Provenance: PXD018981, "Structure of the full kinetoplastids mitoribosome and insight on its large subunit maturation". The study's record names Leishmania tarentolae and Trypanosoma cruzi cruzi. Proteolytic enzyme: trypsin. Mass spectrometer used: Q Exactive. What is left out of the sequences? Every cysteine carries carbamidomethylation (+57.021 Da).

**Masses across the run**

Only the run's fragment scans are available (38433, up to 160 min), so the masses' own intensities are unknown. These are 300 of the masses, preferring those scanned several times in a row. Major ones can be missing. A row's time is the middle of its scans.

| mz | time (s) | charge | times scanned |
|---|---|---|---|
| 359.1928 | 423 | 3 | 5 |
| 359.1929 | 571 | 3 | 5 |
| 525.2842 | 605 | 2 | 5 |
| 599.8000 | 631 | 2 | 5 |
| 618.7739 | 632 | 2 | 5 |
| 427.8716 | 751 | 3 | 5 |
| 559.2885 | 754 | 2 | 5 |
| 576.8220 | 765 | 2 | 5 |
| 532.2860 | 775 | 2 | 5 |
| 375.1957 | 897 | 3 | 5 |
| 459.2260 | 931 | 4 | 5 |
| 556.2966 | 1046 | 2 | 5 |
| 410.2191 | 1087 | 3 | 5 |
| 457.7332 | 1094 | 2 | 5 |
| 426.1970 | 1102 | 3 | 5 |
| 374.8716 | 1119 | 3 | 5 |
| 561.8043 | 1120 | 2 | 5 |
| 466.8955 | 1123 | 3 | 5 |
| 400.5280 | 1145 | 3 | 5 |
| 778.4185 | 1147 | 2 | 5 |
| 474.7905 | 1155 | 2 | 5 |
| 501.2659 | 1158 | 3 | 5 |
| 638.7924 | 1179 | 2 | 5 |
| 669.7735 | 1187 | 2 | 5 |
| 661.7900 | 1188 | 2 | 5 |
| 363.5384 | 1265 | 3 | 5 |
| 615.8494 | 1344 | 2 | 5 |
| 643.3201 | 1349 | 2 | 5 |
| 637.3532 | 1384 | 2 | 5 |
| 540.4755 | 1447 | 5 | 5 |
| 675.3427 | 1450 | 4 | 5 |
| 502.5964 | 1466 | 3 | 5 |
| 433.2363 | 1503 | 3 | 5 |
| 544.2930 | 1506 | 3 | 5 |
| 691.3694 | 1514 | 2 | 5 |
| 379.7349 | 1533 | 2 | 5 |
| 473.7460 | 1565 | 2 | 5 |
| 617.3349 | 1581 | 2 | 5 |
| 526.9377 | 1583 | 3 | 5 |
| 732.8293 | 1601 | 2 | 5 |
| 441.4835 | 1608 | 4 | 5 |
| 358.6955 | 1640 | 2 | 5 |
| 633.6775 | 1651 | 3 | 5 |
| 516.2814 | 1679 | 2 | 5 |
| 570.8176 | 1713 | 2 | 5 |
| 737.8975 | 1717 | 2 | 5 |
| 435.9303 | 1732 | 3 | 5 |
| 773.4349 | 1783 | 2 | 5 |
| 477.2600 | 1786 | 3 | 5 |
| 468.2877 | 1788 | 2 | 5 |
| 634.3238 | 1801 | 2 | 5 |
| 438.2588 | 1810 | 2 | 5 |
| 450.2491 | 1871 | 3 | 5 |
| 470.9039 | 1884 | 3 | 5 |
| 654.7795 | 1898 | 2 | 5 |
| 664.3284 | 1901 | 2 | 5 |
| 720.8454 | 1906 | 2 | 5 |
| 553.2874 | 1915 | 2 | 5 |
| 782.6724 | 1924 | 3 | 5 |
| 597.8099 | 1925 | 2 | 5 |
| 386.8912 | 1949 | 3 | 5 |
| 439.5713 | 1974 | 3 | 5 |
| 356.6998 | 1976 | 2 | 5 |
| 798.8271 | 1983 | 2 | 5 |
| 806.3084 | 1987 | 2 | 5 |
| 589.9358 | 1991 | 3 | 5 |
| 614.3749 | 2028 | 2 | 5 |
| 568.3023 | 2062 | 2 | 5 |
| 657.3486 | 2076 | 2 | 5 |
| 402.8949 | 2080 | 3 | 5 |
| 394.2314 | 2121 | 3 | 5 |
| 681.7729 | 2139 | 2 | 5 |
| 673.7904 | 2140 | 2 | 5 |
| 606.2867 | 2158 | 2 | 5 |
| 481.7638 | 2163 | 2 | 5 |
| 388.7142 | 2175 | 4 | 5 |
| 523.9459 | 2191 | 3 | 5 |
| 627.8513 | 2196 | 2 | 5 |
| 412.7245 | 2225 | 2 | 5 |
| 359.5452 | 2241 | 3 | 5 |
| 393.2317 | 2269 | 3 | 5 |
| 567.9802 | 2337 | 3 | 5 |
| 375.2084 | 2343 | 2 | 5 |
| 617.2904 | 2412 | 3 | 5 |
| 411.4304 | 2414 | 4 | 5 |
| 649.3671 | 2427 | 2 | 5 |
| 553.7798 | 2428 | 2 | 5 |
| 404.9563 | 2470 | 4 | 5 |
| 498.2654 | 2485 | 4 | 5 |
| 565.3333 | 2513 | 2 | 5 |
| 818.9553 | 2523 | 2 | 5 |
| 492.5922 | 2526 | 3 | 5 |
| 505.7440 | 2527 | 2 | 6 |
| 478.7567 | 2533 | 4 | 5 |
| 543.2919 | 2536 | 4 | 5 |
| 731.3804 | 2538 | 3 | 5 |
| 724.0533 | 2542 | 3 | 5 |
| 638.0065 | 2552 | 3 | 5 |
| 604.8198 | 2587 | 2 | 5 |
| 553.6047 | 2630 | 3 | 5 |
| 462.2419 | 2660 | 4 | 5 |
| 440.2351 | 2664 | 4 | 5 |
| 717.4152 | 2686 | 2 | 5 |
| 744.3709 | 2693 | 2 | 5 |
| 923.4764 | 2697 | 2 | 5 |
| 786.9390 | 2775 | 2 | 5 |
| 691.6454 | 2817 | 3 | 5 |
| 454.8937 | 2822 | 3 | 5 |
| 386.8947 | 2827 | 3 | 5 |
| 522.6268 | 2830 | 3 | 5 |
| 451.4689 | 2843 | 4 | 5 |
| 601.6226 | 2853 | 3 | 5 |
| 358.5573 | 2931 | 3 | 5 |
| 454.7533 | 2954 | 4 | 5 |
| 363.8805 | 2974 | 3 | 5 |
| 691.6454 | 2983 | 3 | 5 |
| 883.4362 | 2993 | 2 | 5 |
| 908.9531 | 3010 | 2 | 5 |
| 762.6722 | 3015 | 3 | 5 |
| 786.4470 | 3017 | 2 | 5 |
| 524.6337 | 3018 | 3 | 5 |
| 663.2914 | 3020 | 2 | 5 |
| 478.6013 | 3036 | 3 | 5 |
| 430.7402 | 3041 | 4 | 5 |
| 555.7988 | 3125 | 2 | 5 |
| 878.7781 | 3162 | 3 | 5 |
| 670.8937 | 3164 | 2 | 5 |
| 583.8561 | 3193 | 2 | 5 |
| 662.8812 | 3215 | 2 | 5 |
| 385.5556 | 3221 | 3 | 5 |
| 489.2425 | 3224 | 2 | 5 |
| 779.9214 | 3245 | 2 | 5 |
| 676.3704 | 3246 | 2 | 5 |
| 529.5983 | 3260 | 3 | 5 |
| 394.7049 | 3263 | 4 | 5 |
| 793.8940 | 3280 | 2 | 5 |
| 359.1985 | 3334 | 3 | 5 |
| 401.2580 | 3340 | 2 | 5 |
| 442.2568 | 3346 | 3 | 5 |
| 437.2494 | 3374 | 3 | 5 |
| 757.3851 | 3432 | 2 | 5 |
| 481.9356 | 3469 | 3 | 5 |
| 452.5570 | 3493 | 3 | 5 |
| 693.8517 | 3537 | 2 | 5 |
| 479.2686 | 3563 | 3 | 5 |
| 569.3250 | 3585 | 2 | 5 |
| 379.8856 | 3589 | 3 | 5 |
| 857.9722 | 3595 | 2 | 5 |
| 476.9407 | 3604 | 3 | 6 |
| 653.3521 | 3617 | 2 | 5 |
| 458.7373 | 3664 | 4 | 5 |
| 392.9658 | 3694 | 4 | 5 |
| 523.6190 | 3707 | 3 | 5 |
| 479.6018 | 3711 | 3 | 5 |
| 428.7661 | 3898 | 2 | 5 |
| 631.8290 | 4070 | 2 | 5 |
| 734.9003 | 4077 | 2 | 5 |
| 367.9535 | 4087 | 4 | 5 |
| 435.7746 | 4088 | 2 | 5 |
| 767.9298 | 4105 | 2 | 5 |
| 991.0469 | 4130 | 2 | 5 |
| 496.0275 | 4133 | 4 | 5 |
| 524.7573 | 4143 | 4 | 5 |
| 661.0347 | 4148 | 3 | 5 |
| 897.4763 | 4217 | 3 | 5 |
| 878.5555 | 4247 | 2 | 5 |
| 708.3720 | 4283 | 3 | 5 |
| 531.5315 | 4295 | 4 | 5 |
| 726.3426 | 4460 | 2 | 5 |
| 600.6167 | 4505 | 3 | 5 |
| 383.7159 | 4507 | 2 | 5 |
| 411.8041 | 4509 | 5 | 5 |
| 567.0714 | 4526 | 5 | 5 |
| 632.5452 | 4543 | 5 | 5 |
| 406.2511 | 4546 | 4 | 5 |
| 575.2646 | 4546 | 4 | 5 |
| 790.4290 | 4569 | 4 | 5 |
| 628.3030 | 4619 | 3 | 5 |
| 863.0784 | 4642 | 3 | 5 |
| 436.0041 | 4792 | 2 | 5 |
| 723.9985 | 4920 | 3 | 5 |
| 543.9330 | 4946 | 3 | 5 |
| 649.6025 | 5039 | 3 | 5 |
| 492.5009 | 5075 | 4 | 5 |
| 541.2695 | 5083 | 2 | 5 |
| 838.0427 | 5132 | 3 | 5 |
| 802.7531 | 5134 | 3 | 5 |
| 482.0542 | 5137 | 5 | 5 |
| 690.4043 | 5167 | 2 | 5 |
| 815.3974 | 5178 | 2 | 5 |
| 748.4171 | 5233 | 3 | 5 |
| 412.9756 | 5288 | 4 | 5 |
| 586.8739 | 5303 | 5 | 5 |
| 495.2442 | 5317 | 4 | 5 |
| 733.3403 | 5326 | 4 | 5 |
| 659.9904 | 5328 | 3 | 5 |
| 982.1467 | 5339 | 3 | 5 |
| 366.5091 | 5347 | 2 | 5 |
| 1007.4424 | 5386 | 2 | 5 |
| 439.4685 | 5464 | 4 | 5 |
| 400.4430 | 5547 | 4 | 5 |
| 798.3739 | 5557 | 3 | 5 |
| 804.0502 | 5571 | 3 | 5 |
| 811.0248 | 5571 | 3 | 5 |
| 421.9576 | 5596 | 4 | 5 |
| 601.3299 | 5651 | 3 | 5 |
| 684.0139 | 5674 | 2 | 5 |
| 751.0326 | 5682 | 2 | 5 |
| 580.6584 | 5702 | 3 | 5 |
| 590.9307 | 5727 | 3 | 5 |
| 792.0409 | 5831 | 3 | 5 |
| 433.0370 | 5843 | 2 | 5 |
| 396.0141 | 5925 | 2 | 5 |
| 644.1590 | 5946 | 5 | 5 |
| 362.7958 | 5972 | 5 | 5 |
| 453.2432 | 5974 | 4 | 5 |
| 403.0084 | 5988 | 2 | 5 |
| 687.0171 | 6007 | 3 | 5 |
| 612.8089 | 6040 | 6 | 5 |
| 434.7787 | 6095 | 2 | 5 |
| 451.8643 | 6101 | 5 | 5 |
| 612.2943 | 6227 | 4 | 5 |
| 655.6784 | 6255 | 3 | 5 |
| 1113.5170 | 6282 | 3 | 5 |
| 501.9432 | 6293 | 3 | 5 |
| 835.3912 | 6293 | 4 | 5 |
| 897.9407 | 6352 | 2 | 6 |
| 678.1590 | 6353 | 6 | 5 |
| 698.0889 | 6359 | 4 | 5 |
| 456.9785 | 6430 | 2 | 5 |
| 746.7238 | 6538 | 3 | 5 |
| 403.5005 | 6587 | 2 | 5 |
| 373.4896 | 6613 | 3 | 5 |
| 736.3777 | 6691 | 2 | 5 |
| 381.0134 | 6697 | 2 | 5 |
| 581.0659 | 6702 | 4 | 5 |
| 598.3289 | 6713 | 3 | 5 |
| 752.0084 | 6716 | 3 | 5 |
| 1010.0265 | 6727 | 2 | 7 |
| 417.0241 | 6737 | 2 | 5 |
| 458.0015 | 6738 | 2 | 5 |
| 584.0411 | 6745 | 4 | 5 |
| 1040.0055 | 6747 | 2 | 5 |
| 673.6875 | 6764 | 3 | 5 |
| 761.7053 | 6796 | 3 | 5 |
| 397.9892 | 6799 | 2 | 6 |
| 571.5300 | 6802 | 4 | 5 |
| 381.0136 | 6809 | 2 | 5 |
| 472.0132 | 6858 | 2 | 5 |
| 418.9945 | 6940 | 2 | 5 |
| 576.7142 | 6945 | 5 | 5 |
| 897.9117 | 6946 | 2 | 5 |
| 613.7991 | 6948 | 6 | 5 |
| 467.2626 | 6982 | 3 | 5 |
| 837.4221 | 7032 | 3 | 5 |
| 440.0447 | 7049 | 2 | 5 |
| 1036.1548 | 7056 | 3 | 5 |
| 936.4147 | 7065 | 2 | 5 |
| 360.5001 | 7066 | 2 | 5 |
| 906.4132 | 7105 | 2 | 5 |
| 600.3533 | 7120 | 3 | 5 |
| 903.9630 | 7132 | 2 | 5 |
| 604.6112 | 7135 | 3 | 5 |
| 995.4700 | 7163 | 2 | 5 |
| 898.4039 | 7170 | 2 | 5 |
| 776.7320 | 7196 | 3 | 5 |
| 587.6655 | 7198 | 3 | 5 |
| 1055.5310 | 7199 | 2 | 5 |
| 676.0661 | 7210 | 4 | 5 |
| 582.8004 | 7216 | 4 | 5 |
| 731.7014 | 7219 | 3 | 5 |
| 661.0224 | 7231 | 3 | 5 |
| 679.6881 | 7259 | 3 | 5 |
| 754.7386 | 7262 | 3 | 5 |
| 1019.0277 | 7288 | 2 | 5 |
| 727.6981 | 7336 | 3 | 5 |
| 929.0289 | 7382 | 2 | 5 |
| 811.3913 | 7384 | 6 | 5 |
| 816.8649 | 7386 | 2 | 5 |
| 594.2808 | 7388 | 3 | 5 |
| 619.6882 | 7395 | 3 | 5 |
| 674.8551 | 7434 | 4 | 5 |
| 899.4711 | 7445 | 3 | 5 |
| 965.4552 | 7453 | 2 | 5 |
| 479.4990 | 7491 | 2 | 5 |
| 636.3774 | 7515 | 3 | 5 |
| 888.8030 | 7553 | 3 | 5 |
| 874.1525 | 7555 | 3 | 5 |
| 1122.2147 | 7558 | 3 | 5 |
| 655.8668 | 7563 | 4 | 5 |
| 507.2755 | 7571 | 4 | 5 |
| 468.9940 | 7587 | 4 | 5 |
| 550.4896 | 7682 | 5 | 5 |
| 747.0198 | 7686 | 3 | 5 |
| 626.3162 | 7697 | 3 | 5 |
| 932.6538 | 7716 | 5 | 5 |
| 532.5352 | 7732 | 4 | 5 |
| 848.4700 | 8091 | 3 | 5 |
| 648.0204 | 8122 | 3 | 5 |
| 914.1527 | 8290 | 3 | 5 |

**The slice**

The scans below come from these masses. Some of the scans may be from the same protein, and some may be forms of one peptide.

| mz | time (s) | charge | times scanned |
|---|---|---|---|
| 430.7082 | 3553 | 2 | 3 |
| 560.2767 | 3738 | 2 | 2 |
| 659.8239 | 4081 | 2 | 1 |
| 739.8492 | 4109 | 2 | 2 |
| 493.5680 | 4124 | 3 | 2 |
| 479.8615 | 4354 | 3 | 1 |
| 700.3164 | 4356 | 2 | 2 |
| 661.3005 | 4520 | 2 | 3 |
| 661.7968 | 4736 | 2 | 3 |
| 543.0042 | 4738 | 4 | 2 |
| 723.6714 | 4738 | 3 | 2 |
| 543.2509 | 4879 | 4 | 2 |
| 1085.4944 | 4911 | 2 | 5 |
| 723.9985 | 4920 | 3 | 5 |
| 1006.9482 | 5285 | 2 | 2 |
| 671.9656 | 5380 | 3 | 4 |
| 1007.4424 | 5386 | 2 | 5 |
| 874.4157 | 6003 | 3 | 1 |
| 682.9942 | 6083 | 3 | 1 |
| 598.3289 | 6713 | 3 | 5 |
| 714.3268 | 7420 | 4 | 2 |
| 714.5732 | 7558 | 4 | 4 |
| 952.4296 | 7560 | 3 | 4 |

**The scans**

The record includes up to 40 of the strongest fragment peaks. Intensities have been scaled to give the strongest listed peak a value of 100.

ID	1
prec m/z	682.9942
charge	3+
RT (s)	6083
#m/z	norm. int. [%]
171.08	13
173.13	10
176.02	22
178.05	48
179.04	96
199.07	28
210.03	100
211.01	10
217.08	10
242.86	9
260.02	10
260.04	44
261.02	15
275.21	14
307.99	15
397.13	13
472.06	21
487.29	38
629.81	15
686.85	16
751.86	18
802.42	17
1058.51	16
Possible peptides:
- ESESLENSLEQGAWPDKK: 90%
Identified fragments: y4 487.29, b2-18 199.07, y12^2+ 686.85, y9 1058.51, y11^2+ 629.81, y2 275.21, b2 217.08

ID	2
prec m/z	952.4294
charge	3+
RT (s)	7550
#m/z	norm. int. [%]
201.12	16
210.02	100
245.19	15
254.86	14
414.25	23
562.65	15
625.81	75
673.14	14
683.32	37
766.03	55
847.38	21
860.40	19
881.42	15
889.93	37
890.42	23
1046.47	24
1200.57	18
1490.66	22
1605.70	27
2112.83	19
Possible peptides:
- SLDEN[+0.9840]GFPTDARADDYARWMEAPAR: 40%
- something else: 60%
Identified fragments: y10^2+ 625.81, y15^2+ 889.93, y11^2+ 683.32, b15 1605.70, y18^2+ 1046.47, y4 414.25, b14 1490.66, y22^3+ 847.38, y7 860.40, b2 201.12, y15-17^2+ 881.42

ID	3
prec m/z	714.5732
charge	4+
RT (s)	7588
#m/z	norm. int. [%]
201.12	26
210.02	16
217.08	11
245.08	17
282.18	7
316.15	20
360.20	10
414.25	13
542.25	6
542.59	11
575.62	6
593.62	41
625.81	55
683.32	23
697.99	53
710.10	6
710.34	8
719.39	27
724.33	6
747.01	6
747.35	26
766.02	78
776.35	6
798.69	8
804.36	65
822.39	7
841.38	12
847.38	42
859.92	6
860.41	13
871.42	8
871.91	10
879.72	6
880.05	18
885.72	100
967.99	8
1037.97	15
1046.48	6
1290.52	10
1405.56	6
Possible peptides:
- SLDEN[+0.9840]GFPTDARADDYARWMEAPAR: 90%
Identified fragments: y23^3+ 885.72, y20^3+ 766.02, y21^3+ 804.36, y10^2+ 625.81, y18^3+ 697.99, y22^3+ 847.38, y15^3+ 593.62, b2 201.12, y11^2+ 683.32, b3 316.15, DE internal 245.08, y18-17^2+ 1037.97, y4 414.25, y7 860.41, TD internal 217.08, y13^2+ 776.35, y19^3+ 747.01

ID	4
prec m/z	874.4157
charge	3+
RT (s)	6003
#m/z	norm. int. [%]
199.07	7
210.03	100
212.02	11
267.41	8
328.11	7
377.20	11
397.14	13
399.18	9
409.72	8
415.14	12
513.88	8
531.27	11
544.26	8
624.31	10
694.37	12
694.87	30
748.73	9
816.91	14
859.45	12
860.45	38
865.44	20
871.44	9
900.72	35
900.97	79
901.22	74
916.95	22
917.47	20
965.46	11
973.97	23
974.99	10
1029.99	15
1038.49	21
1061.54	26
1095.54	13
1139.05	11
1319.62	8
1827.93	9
Compared with scan 1, the neutral mass is about 574.26 Da heavier. Moved by the same mass, divided by the ion's charge: scan 1's y4 to 1061.54 (y9 here), y11^2+ to 916.95 (y16^2+ here), y12^2+ to 973.97 (y17^2+ here).
Possible peptides:
- ESESLENSLEQGAWPDKKTDMAR: 90%
Identified fragments: y9 1061.54, y17^2+ 973.97, y16^2+ 916.95, y18^2+ 1038.49, y18-17^2+ 1029.99, y14^2+ 816.91, b4-18 415.14, y17-17^2+ 965.46, y9^2+ 531.27, y3 377.20, y10^2+ 624.31, b2-18 199.07, b3-18 328.11

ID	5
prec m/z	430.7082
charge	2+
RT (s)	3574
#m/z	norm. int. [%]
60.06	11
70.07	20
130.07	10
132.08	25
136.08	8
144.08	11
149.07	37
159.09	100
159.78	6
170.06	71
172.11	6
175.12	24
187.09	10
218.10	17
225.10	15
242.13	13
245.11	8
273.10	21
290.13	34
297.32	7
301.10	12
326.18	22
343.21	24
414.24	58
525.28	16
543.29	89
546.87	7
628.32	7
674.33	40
Possible peptides:
- WMEAPAR: 99%
Identified fragments: imm. W 159.09, y5 543.29, y4 414.24, y6 674.33, a2 290.13, y1 175.12, y3 343.21, y3-17 326.18, imm. P 70.07, y5-18 525.28

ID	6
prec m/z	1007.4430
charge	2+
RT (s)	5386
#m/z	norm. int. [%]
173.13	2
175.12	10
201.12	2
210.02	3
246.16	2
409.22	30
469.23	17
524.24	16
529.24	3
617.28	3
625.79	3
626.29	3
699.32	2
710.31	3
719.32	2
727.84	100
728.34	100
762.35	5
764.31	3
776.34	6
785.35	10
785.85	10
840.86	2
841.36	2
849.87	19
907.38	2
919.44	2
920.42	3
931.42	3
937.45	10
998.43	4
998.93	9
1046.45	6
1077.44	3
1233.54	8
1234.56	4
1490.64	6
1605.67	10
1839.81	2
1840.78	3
Possible peptides:
- SLDEN[+0.9840]GFPTDARADDYAR: 99%
Identified fragments: y13^2+ isotope 728.34, y13^2+ 727.84, y3 409.22, y15^2+ 849.87, y4 524.24, y1 175.12, y14^2+ isotope 785.85, b15 1605.67, y8 937.45, y14^2+ 785.35, prec-17^2+ 998.93, y11-17 1233.54, b14 1490.64, y14-18^2+ 776.34, prec-18^2+ 998.43, y11^2+ isotope 626.29, y6 710.31, y11-17^2+ 617.28, b10 1077.44, y11^2+ 625.79, y8-17 920.42, b7 764.31, b2 201.12, a2 173.13, y15-17^2+ 841.36, y8-18 919.44, y13-17^2+ 719.32, y15-18^2+ 840.86, y2 246.16, y16^2+ 907.38, y12^2+ 699.32

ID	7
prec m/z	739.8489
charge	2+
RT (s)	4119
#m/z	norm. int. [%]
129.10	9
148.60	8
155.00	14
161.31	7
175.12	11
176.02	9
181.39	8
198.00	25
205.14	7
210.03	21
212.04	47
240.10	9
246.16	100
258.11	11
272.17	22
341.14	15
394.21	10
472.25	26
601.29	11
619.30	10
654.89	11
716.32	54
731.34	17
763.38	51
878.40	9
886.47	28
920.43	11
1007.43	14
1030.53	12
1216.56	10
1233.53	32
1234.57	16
Possible peptides:
- RSLDEN[+0.9840]GFPTDAR: 85%
- something else: 15%
Identified fragments: y2 246.16, b6 716.32, y7 763.38, b11 1233.53, b4 472.25, prec-17^2+ 731.34, y9 1007.43, b5 601.29, y1 175.12, y8 878.40

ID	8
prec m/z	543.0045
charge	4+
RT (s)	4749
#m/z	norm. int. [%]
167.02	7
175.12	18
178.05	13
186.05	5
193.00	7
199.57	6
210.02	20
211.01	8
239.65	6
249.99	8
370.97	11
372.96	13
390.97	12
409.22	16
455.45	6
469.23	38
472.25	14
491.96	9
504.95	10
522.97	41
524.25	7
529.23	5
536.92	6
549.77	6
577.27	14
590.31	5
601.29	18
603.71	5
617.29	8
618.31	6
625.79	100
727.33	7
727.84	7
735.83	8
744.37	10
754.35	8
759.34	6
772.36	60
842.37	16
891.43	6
Against scan 6, the neutral mass is about 155.12 Da heavier. Shared peaks include scan 6's y1, y3, y4, y11^2+ and y13^2+.
Possible peptides:
- RSLDENGFPTDARADDYAR: 99%
Identified fragments: y11^2+ 625.79, b7 772.36, y8^2+ 469.23, b5 601.29, y1 175.12, y3 409.22, b4 472.25, y10^2+ 577.27, a7 744.37, b7-18 754.35, y4 524.25, y13^2+ 727.84

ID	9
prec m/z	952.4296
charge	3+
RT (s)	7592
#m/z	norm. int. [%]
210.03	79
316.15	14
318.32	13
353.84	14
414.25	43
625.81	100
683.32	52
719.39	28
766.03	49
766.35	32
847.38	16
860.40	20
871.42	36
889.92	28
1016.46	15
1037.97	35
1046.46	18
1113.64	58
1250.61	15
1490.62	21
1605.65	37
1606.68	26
The same neutral mass as scan 3, at another charge and at about the same time. The peaks in common include scan 3's b3, y4, y7, y10^2+, y11^2+ and y22^3+.
Possible peptides:
- SLDEN[+0.9840]GFPTDARADDYARWMEAPAR: 90%
Identified fragments: y10^2+ 625.81, y11^2+ 683.32, y4 414.25, b15 1605.65, y18-17^2+ 1037.97, y15^2+ 889.92, b14 1490.62, y7 860.40, y22^3+ 847.38, y10 1250.61, b3 316.15

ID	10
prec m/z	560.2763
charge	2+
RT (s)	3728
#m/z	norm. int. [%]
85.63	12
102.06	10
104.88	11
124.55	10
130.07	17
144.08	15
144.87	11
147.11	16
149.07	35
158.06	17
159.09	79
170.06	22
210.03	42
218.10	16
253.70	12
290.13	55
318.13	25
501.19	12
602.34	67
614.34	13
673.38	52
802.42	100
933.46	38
Compared with scan 5, the neutral mass is about 259.14 Da heavier. Moved by the same mass: that scan's y3 to 602.34 (y5 here), y4 to 673.38 (y6 here), y5 to 802.42 (y7 here), y6 to 933.46 (y8 here).
Possible peptides:
- WMEAPARMK: 99%
Identified fragments: y7 802.42, imm. W 159.09, y5 602.34, a2 290.13, y6 673.38, y8 933.46, b2 318.13, y1 147.11, imm. E 102.06

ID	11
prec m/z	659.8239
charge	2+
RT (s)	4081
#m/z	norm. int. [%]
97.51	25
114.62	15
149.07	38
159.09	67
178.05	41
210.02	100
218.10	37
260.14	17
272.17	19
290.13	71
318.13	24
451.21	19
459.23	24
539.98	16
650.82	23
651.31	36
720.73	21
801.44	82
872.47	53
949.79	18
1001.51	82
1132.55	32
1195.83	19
Against scan 10, this peptide measures about 199.10 Da heavier. The peaks in common include scan 10's b2. Moved by the same mass: scan 10's y5 to 801.44 (y8 here), y6 to 872.47 (y9 here), y7 to 1001.51 (y10 here), y8 to 1132.55 (y11 here).
Possible peptides:
- WMEAPARMKGAA: 90%
Identified fragments: y10 1001.51, y8 801.44, a2 290.13, imm. W 159.09, y9 872.47, prec-17^2+ 651.31, y11 1132.55, b2 318.13, prec-18^2+ 650.82

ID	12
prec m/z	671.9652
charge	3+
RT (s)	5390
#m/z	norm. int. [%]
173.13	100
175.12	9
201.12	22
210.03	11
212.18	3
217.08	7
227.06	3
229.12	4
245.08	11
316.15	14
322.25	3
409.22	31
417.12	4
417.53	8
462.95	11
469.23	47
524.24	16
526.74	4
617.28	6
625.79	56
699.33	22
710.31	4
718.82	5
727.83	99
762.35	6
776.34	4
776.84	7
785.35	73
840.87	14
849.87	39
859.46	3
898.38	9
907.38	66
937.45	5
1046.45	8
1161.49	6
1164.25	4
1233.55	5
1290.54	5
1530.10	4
The same neutral mass as scan 6, in a different charge state and at about the same time. Recurring here: scan 6's y6, y8, y11^2+, y12^2+, y13^2+, y14^2+, y15^2+ and y16^2+.
Possible peptides:
- SLDEN[+0.9840]GFPTDARADDYAR: 99%
Identified fragments: a2 173.13, y13^2+ 727.83, y14^2+ 785.35, y16^2+ 907.38, y11^2+ 625.79, y8^2+ 469.23, y15^2+ 849.87, y3 409.22, b2 201.12, y12^2+ 699.33, y4 524.24, b3 316.15, y15-18^2+ 840.87, DE internal 245.08, y16-18^2+ 898.38, y1 175.12, TD internal 217.08, y14-17^2+ 776.84, y11-17^2+ 617.28, y8 937.45, y13-18^2+ 718.82, y11-17 1233.55, y9^2+ 526.74, y14-18^2+ 776.34, LD internal 229.12, y6 710.31, DE-18 internal 227.06

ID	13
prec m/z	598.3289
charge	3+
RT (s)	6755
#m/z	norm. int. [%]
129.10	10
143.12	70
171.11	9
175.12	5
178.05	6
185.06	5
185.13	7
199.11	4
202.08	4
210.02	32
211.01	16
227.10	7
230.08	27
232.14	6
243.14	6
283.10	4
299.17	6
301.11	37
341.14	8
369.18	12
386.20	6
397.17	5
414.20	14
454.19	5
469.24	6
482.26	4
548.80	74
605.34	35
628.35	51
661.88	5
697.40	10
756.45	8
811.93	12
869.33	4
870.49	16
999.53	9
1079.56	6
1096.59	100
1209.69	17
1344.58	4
Possible peptides:
- QSGLLPTARPAIYSYR: 60%
- something else: 40%
Identified fragments: y9 1096.59, y9^2+ 548.80, b4-17 369.18, y9-17 1079.56, b4 386.20, y1 175.12, b5-17 482.26

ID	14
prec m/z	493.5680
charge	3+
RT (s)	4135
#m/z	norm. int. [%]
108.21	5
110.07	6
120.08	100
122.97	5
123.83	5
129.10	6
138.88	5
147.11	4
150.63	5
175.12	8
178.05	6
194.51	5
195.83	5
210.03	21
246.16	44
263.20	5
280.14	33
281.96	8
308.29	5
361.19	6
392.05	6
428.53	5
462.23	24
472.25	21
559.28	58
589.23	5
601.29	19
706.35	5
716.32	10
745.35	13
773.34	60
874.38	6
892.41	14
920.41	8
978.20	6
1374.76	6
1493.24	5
Same neutral mass as scan 7, in a different charge state and at about the same time. Recurring here: scan 7's b4, b5, b6, y1 and y2.
Possible peptides:
- RSLDEN[+0.9840]GFPTDAR: 99%
Identified fragments: imm. F 120.08, b7 773.34, y5 559.28, y2 246.16, y5^2+ 280.14, y4 462.23, b4 472.25, b5 601.29, y7-18 745.35, b6 716.32, y1 175.12, b8 920.41, y3 361.19, y6 706.35

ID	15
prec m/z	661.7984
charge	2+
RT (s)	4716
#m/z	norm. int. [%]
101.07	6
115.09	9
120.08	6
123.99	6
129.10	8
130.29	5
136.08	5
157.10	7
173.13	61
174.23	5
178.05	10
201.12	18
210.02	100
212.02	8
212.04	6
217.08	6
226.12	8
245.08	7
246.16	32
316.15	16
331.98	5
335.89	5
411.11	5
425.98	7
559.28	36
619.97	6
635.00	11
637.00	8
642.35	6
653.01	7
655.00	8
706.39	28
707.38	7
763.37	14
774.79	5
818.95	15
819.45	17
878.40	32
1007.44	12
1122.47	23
Against scan 14, the neutral mass is about 156.10 Da lighter. The peaks in common include scan 14's y2 and y5. Moved by the same mass: scan 14's b4 to 316.15 (b3 here).
Possible peptides:
- SLDEN[+0.9840]GFPTDAR: 99%
Identified fragments: a2 173.13, y5 559.28, y2 246.16, y8 878.40, y10 1122.47, b2 201.12, b3 316.15, y7 763.37, y9 1007.44, DE internal 245.08, TD internal 217.08, imm. F 120.08

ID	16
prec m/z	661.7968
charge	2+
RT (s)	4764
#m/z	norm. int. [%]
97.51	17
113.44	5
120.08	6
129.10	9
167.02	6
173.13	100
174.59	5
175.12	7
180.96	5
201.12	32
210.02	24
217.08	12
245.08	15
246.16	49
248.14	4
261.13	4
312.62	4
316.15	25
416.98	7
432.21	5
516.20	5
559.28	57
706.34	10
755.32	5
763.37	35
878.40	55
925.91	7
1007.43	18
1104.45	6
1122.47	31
The same precursor as scan 15. Recurring here: that scan's b2, b3, y2, y5, y7, y8, y9 and y10.
Possible peptides:
- SLDEN[+0.9840]GFPTDAR: 99%
Identified fragments: a2 173.13, y5 559.28, y8 878.40, y2 246.16, y7 763.37, b2 201.12, y10 1122.47, b3 316.15, y9 1007.43, DE internal 245.08, TD internal 217.08, y6 706.34, y1 175.12, imm. F 120.08, y10-18 1104.45

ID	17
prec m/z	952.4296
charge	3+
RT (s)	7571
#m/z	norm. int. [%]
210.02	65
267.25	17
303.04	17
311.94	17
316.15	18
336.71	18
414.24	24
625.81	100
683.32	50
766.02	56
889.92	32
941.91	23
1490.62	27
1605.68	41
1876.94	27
Same precursor as scan 9 and at about the same time. The peaks in common include scan 9's b3, b14, b15, y4, y10^2+, y11^2+ and y15^2+.
Possible peptides:
- SLDEN[+0.9840]GFPTDARADDYARWMEAPAR: 60%
- something else: 40%
Identified fragments: y10^2+ 625.81, y11^2+ 683.32, b15 1605.68, y15^2+ 889.92, b14 1490.62, y4 414.24, b3 316.15

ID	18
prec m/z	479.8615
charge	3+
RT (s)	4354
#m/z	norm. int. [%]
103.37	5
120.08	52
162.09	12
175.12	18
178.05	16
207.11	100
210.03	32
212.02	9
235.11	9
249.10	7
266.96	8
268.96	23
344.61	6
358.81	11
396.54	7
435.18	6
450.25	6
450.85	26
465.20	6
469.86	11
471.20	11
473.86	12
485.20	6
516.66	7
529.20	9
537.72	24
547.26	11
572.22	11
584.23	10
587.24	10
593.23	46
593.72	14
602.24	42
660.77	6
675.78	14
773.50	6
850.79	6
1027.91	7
Possible peptides:
- SFEDAQASNFQR with a calcium ion in place of two protons (+37.947 Da) (unlocalised): 40%
- something else: 60%
Identified fragments: a2 207.11, imm. F 120.08, y10-18^2+ 593.23, y10^2+ 602.24, y11^3+ 450.85, y9^2+ 537.72, y1 175.12, y10-17^2+ 593.72, y11^2+ 675.78, prec-18^3+ 473.86, y9^3+ 358.81, y4-17 547.26, b2 235.11, y9-17^2+ 529.20, y3 450.25

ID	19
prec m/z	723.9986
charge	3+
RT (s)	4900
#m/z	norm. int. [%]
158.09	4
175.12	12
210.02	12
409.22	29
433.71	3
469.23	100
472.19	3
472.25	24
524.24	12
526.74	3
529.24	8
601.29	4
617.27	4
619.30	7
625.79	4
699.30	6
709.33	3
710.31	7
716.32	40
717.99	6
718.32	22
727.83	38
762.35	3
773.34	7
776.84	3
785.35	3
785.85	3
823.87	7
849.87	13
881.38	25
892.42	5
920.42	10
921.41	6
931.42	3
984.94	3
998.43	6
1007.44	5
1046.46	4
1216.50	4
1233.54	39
Compared with scan 8, this peptide measures about 0.99 Da heavier. Shared peaks include scan 8's b4, b5, y1, y3, y4, y8^2+, y11^2+ and y13^2+. Shifted by that mass: scan 8's b7 to 773.34.
Possible peptides:
- RSLDEN[+0.9840]GFPTDARADDYAR: 99%
Identified fragments: y8^2+ 469.23, b6 716.32, b11 1233.54, y13^2+ 727.83, y3 409.22, b16^2+ 881.38, b4 472.25, prec-17^3+ 718.32, y15^2+ 849.87, y1 175.12, y4 524.24, b15^2+ 823.87, y6 710.31, b7 773.34, b6-17 699.30, prec-18^3+ 717.99, b18^2+ 998.43, y18^2+ 1007.44, y1-17 158.09, b5 601.29, y11^2+ 625.79, b11-17 1216.50, b11^2+ 617.27, y14-17^2+ 776.84, y14^2+ isotope 785.85, y14^2+ 785.35, y7^2+ 433.71, y9^2+ 526.74

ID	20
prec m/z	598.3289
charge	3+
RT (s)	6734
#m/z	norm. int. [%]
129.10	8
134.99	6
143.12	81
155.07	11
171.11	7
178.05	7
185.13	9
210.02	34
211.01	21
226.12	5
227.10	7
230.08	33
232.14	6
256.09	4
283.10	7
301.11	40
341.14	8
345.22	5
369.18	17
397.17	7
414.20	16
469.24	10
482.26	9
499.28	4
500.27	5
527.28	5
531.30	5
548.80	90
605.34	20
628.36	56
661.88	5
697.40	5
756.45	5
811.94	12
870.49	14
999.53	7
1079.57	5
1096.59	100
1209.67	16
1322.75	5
Possible peptides:
- QSGLLPTARPAIYSYR: 60%
- something else: 40%
Identified fragments: y9 1096.59, y9^2+ 548.80, b4-17 369.18, b5-17 482.26, b7 697.40, y9-17 1079.57, b5 499.28, b3-17 256.09

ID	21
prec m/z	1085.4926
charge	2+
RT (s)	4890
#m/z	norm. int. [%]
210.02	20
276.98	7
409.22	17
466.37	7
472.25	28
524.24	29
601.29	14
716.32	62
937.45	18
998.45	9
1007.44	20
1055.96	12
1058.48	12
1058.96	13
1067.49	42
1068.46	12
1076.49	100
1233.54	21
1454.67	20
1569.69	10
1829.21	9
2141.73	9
The same neutral mass as scan 19, in a different charge state and at about the same time. Recurring here: scan 19's b4, b5, b6, b11, y3, y4 and y18^2+.
Possible peptides:
- RSLDEN[+0.9840]GFPTDARADDYAR: 90%
Identified fragments: prec-18^2+ 1076.49, b6 716.32, y4 524.24, b4 472.25, b11 1233.54, y13 1454.67, y18^2+ 1007.44, y8 937.45, y3 409.22, b5 601.29, y14 1569.69

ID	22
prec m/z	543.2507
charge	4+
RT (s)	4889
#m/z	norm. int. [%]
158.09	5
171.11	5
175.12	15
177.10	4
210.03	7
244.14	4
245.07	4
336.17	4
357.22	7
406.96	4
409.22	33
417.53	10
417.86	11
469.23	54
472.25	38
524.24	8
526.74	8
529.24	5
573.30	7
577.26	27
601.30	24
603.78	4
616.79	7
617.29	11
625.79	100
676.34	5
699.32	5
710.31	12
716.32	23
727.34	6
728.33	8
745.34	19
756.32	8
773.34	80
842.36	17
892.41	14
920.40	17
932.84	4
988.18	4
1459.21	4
The same neutral mass as scan 19, in a different charge state and at about the same time. Recurring here: that scan's b7, y1, y3, y4, y6, y8^2+, y9^2+ and y11^2+.
Possible peptides:
- RSLDEN[+0.9840]GFPTDARADDYAR: 98%
Identified fragments: y11^2+ 625.79, b7 773.34, y8^2+ 469.23, b4 472.25, y3 409.22, y10^2+ 577.26, b5 601.30, b6 716.32, a7 745.34, b8 920.40, y1 175.12, a8 892.41, y6 710.31, y11-18^2+ isotope 617.29, y11^3+ isotope 417.86, y11^3+ 417.53, b7-17 756.32, y4 524.24, y9^2+ 526.74, y11-18^2+ 616.79, a5 573.30, b3 357.22, y12^2+ 699.32, y1-17 158.09, b2 244.14, DE internal 245.07

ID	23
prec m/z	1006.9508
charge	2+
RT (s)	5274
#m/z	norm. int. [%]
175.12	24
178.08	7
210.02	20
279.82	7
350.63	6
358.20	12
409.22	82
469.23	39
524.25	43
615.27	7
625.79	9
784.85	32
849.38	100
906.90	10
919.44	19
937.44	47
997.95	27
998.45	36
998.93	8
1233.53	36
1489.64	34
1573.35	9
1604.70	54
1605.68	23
Relative to scan 6, the neutral mass is about 0.98 Da lighter. The peaks in common include scan 6's y1, y3, y4, y8 and y11^2+. Moved by the same mass, divided by the ion's charge: scan 6's b14 to 1489.64, b15 to 1604.70, y14^2+ to 784.85, y15^2+ to 849.38, y16^2+ to 906.90.
Possible peptides:
- SLDENGFPTDARADDYAR: 90%
Identified fragments: y15^2+ 849.38, y3 409.22, b15 1604.70, y8 937.44, y4 524.25, prec-17^2+ 998.45, b14 1489.64, y14^2+ 784.85, prec-18^2+ 997.95, y1 175.12, y8-18 919.44, y16^2+ 906.90, y11^2+ 625.79

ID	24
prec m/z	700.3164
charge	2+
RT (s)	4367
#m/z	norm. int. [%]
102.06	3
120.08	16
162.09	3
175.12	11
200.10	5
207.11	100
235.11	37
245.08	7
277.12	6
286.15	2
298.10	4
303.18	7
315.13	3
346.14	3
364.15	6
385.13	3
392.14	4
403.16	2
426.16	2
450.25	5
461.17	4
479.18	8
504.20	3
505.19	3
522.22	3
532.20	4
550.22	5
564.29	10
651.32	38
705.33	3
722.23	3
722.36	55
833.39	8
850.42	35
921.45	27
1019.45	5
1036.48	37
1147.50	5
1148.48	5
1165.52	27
Possible peptides:
- SFEDAQASNFQR: 99%
Identified fragments: a2 207.11, y6 722.36, y5 651.32, y9 1036.48, b2 235.11, y7 850.42, y10 1165.52, y8 921.45, imm. F 120.08, y1 175.12, y4 564.29, y7-17 833.39, b4 479.18, y2 303.18, ED internal 245.08, b3 364.15, FE internal 277.12, b5 550.22, y9-17 1019.45, y3 450.25, y10-18 1147.50, AQ internal 200.10, b4-18 461.17, b5-18 532.20, FED internal 392.14, imm. E 102.06, y6-17 705.33, b3-18 346.14, DAQ internal 315.13, a5 522.22, y2-17 286.15

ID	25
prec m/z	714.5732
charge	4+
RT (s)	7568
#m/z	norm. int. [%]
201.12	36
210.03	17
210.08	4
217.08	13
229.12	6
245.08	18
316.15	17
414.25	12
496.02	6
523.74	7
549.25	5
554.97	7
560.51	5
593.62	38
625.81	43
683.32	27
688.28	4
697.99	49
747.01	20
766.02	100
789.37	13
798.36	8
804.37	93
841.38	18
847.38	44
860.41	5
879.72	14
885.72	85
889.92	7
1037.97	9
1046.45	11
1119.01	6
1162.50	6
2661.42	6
Same precursor as scan 3 and at about the same time. Recurring here: that scan's y11^2+, y15^3+, y18^3+, y19^3+, y20^3+, y21^3+, y22^3+ and y23^3+.
Possible peptides:
- SLDEN[+0.9840]GFPTDARADDYARWMEAPAR: 80%
- something else: 20%
Identified fragments: y20^3+ 766.02, y21^3+ 804.37, y23^3+ 885.72, y18^3+ 697.99, y22^3+ 847.38, y10^2+ 625.81, y15^3+ 593.62, b2 201.12, y11^2+ 683.32, y19^3+ 747.01, DE internal 245.08, b3 316.15, TD internal 217.08, y4 414.25, y18-17^2+ 1037.97, y15^2+ 889.92, LD internal 229.12, y7 860.41

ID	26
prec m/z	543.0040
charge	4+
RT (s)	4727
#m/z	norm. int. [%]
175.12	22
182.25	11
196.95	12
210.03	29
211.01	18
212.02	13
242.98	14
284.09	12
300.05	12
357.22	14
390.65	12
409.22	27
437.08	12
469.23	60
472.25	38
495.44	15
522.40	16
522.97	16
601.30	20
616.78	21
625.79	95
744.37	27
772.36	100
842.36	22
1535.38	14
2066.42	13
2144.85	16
The same precursor as scan 8 and at about the same time. Recurring here: that scan's b4, b5, b7, y1, y3, y8^2+ and y11^2+.
Possible peptides:
- RSLDENGFPTDARADDYAR: 90%
Identified fragments: b7 772.36, y11^2+ 625.79, y8^2+ 469.23, b4 472.25, a7 744.37, y3 409.22, y1 175.12, b11^2+ 616.78, b5 601.30

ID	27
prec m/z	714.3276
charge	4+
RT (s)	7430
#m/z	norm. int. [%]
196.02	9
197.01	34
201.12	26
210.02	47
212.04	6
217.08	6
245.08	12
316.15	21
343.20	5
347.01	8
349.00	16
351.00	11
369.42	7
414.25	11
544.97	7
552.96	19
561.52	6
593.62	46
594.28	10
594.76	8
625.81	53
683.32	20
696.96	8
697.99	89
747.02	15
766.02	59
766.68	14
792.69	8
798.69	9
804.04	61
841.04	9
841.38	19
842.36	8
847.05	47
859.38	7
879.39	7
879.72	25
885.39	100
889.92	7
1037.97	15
Relative to scan 3, the neutral mass is about 0.98 Da lighter. Recurring here: that scan's b3, y4, y10^2+, y11^2+, y15^3+, y18^3+, y19^3+ and y20^3+. Moved by the same mass, divided by the ion's charge: that scan's y21^3+ to 804.04, y22^3+ to 847.05, y23^3+ to 885.39.
Possible peptides:
- SLDENGFPTDARADDYARWMEAPAR: 90%
Identified fragments: y23^3+ 885.39, y18^3+ 697.99, y21^3+ 804.04, y20^3+ 766.02, y10^2+ 625.81, y22^3+ 847.05, y15^3+ 593.62, b2 201.12, b3 316.15, y11^2+ 683.32, y18-17^2+ 1037.97, y19^3+ 747.02, DE internal 245.08, y4 414.25, b8-18 842.36, y15^2+ 889.92, TD internal 217.08, y3 343.20

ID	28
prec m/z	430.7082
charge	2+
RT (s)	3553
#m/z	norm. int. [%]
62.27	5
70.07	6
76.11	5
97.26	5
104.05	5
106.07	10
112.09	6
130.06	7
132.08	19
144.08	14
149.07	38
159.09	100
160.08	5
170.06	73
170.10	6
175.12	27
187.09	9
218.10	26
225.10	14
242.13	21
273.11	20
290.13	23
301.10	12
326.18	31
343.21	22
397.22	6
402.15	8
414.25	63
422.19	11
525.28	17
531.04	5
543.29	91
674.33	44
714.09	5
Same precursor as scan 5 and at about the same time. Shared peaks include that scan's y1, y3, y4, y5 and y6.
Possible peptides:
- WMEAPAR: 99%
Identified fragments: imm. W 159.09, y5 543.29, y4 414.25, y6 674.33, y3-17 326.18, y1 175.12, a2 290.13, y3 343.21, y5-18 525.28, prec-17^2+ 422.19, imm. P 70.07, y4-17 397.22, imm. R-17 112.09, imm. M 104.05

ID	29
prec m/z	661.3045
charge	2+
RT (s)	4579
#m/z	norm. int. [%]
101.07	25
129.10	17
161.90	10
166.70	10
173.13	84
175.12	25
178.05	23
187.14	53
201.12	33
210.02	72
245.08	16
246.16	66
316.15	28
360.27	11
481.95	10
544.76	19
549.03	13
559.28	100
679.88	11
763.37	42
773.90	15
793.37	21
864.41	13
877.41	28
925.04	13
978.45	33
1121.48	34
Against scan 16, the neutral mass is about 0.98 Da lighter. The peaks in common include that scan's b2, b3, y1, y2, y5 and y7. Moved by the same mass: scan 16's y8 to 877.41, y10 to 1121.48.
Possible peptides:
- SLDENGFPTDAR: 99%
Identified fragments: y5 559.28, a2 173.13, y2 246.16, y7 763.37, y10 1121.48, b2 201.12, y8 877.41, b3 316.15, y1 175.12, DE internal 245.08

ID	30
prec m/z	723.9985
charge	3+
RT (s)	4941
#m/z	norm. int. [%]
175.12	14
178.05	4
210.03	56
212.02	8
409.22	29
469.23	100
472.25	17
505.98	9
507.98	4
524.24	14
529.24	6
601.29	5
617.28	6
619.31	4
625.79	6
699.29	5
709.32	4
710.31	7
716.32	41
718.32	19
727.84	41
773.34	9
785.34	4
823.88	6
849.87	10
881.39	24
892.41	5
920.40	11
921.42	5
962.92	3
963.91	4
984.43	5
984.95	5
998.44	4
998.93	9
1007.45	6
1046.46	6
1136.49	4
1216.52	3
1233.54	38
Same neutral mass as scan 22, at another charge. The peaks in common include scan 22's b7, b8, y1, y3, y4, y6, y8^2+ and y11^2+.
Possible peptides:
- RSLDEN[+0.9840]GFPTDARADDYAR: 99%
Identified fragments: y8^2+ 469.23, y13^2+ 727.84, b6 716.32, b11 1233.54, y3 409.22, b16^2+ 881.39, prec-17^3+ 718.32, b4 472.25, y4 524.24, y1 175.12, b8 920.40, y15^2+ 849.87, b7 773.34, y18-17^2+ 998.93, y6 710.31, b11^2+ 617.28, b15^2+ 823.88, y11^2+ 625.79, y18^2+ 1007.45, b6-17 699.29, a8 892.41, b5 601.29, y14^2+ 785.34, y17^2+ 963.91, y10-17 1136.49, b18^2+ 998.44, b17^2+ 962.92, b11-17 1216.52

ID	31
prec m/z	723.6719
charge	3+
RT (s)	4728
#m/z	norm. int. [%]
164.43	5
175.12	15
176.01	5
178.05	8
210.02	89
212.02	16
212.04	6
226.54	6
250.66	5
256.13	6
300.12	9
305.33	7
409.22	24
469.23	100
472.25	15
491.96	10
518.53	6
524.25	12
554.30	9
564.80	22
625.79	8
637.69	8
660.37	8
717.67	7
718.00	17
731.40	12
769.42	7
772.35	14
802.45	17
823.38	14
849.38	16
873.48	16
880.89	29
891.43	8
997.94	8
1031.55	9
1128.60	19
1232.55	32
Same neutral mass as scan 8, in a different charge state and at about the same time. The peaks in common include that scan's b4, b7, y1, y3, y4, y8^2+ and y11^2+.
Possible peptides:
- RSLDENGFPTDARADDYAR: 90%
Identified fragments: y8^2+ 469.23, b11 1232.55, b16^2+ 880.89, y3 409.22, prec-17^3+ 718.00, y15^2+ 849.38, y1 175.12, b4 472.25, b15^2+ 823.38, b7 772.35, y4 524.25, b18^2+ 997.94, y11^2+ 625.79, prec-18^3+ 717.67

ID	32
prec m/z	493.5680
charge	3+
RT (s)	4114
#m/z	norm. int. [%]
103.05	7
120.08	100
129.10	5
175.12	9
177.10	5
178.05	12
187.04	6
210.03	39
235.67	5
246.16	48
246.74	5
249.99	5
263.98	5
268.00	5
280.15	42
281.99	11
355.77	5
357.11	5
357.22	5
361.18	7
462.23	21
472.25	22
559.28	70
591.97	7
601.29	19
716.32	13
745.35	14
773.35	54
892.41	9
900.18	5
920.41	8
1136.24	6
The same precursor as scan 14 and at about the same time. The peaks in common include scan 14's b7, b8, y1, y2, y3, y4, y5 and y5^2+.
Possible peptides:
- RSLDEN[+0.9840]GFPTDAR: 99%
Identified fragments: imm. F 120.08, y5 559.28, b7 773.35, y2 246.16, y5^2+ 280.15, b4 472.25, y4 462.23, b5 601.29, a7 745.35, b6 716.32, y1 175.12, b8 920.41, y3 361.18, b3 357.22

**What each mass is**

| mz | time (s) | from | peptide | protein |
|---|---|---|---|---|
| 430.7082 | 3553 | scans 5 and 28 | WMEAPAR | Mitochondrial SSU ribosomal protein (A0A7J6YC73) |
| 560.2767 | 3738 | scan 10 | WMEAPARMK | Mitochondrial SSU ribosomal protein (A0A7J6YC73) |
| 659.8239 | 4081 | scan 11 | WMEAPARMKGAA | Mitochondrial SSU ribosomal protein (A0A7J6YC73) |
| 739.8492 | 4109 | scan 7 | RSLDEN[+0.9840]GFPTDAR | Mitochondrial SSU ribosomal protein (A0A7J6YC73) |
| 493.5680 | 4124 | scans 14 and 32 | RSLDEN[+0.9840]GFPTDAR | Mitochondrial SSU ribosomal protein (A0A7J6YC73) |
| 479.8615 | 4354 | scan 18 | SFEDAQASNFQR and a calcium ion in place of two protons (+37.947 Da), position not fixed by the fragments (only a guess) | Mitochondrial SSU ribosomal protein (A0A7J6YC73), if the peptide is right |
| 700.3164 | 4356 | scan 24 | SFEDAQASNFQR | Mitochondrial SSU ribosomal protein (A0A7J6YC73) |
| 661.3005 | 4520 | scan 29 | SLDENGFPTDAR | Mitochondrial SSU ribosomal protein (A0A7J6YC73) |
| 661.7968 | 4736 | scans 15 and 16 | SLDEN[+0.9840]GFPTDAR | Mitochondrial SSU ribosomal protein (A0A7J6YC73) |
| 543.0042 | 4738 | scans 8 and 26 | RSLDENGFPTDARADDYAR | Mitochondrial SSU ribosomal protein (A0A7J6YC73) |
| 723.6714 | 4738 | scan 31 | RSLDENGFPTDARADDYAR | Mitochondrial SSU ribosomal protein (A0A7J6YC73) |
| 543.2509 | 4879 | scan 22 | RSLDEN[+0.9840]GFPTDARADDYAR | Mitochondrial SSU ribosomal protein (A0A7J6YC73) |
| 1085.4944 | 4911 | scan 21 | RSLDEN[+0.9840]GFPTDARADDYAR | Mitochondrial SSU ribosomal protein (A0A7J6YC73) |
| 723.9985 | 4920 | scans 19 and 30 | RSLDEN[+0.9840]GFPTDARADDYAR | Mitochondrial SSU ribosomal protein (A0A7J6YC73) |
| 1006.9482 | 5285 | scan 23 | SLDENGFPTDARADDYAR | Mitochondrial SSU ribosomal protein (A0A7J6YC73) |
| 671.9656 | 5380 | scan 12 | SLDEN[+0.9840]GFPTDARADDYAR | Mitochondrial SSU ribosomal protein (A0A7J6YC73) |
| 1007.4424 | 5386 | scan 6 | SLDEN[+0.9840]GFPTDARADDYAR | Mitochondrial SSU ribosomal protein (A0A7J6YC73) |
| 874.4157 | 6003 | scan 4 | ESESLENSLEQGAWPDKKTDMAR | Mitochondrial SSU ribosomal protein (A0A7J6YC73) |
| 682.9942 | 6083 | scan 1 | ESESLENSLEQGAWPDKK | Mitochondrial SSU ribosomal protein (A0A7J6YC73) |
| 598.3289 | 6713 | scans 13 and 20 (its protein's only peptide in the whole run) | QSGLLPTARPAIYSYR (uncertain) | Endonuclease/exonuclease/phosphatase domain-containing protein (A0A2V2VJG6), if the peptide is right (rests on one peptide) |
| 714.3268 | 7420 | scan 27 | SLDENGFPTDARADDYARWMEAPAR | Mitochondrial SSU ribosomal protein (A0A7J6YC73) |
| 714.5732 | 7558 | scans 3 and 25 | SLDEN[+0.9840]GFPTDARADDYARWMEAPAR | Mitochondrial SSU ribosomal protein (A0A7J6YC73) |
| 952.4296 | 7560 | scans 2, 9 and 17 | SLDEN[+0.9840]GFPTDARADDYARWMEAPAR | Mitochondrial SSU ribosomal protein (A0A7J6YC73) |

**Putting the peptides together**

- Scans 1, 3, 4, 5, 6, 7, 8, 9, 10, 11, 12, 14, 15, 16, 19, 21, 22, 23, 24, 26, 27, 28, 29, 30, 31 and 32: 11 peptides of Mitochondrial SSU ribosomal protein (ECC02_002768, A0A7J6YC73, Trypanosoma cruzi). These scans cover residues 536-547, 651-673 and 684-714 of its 714 residues. Scans 2, 17, 18 and 25 may belong here too.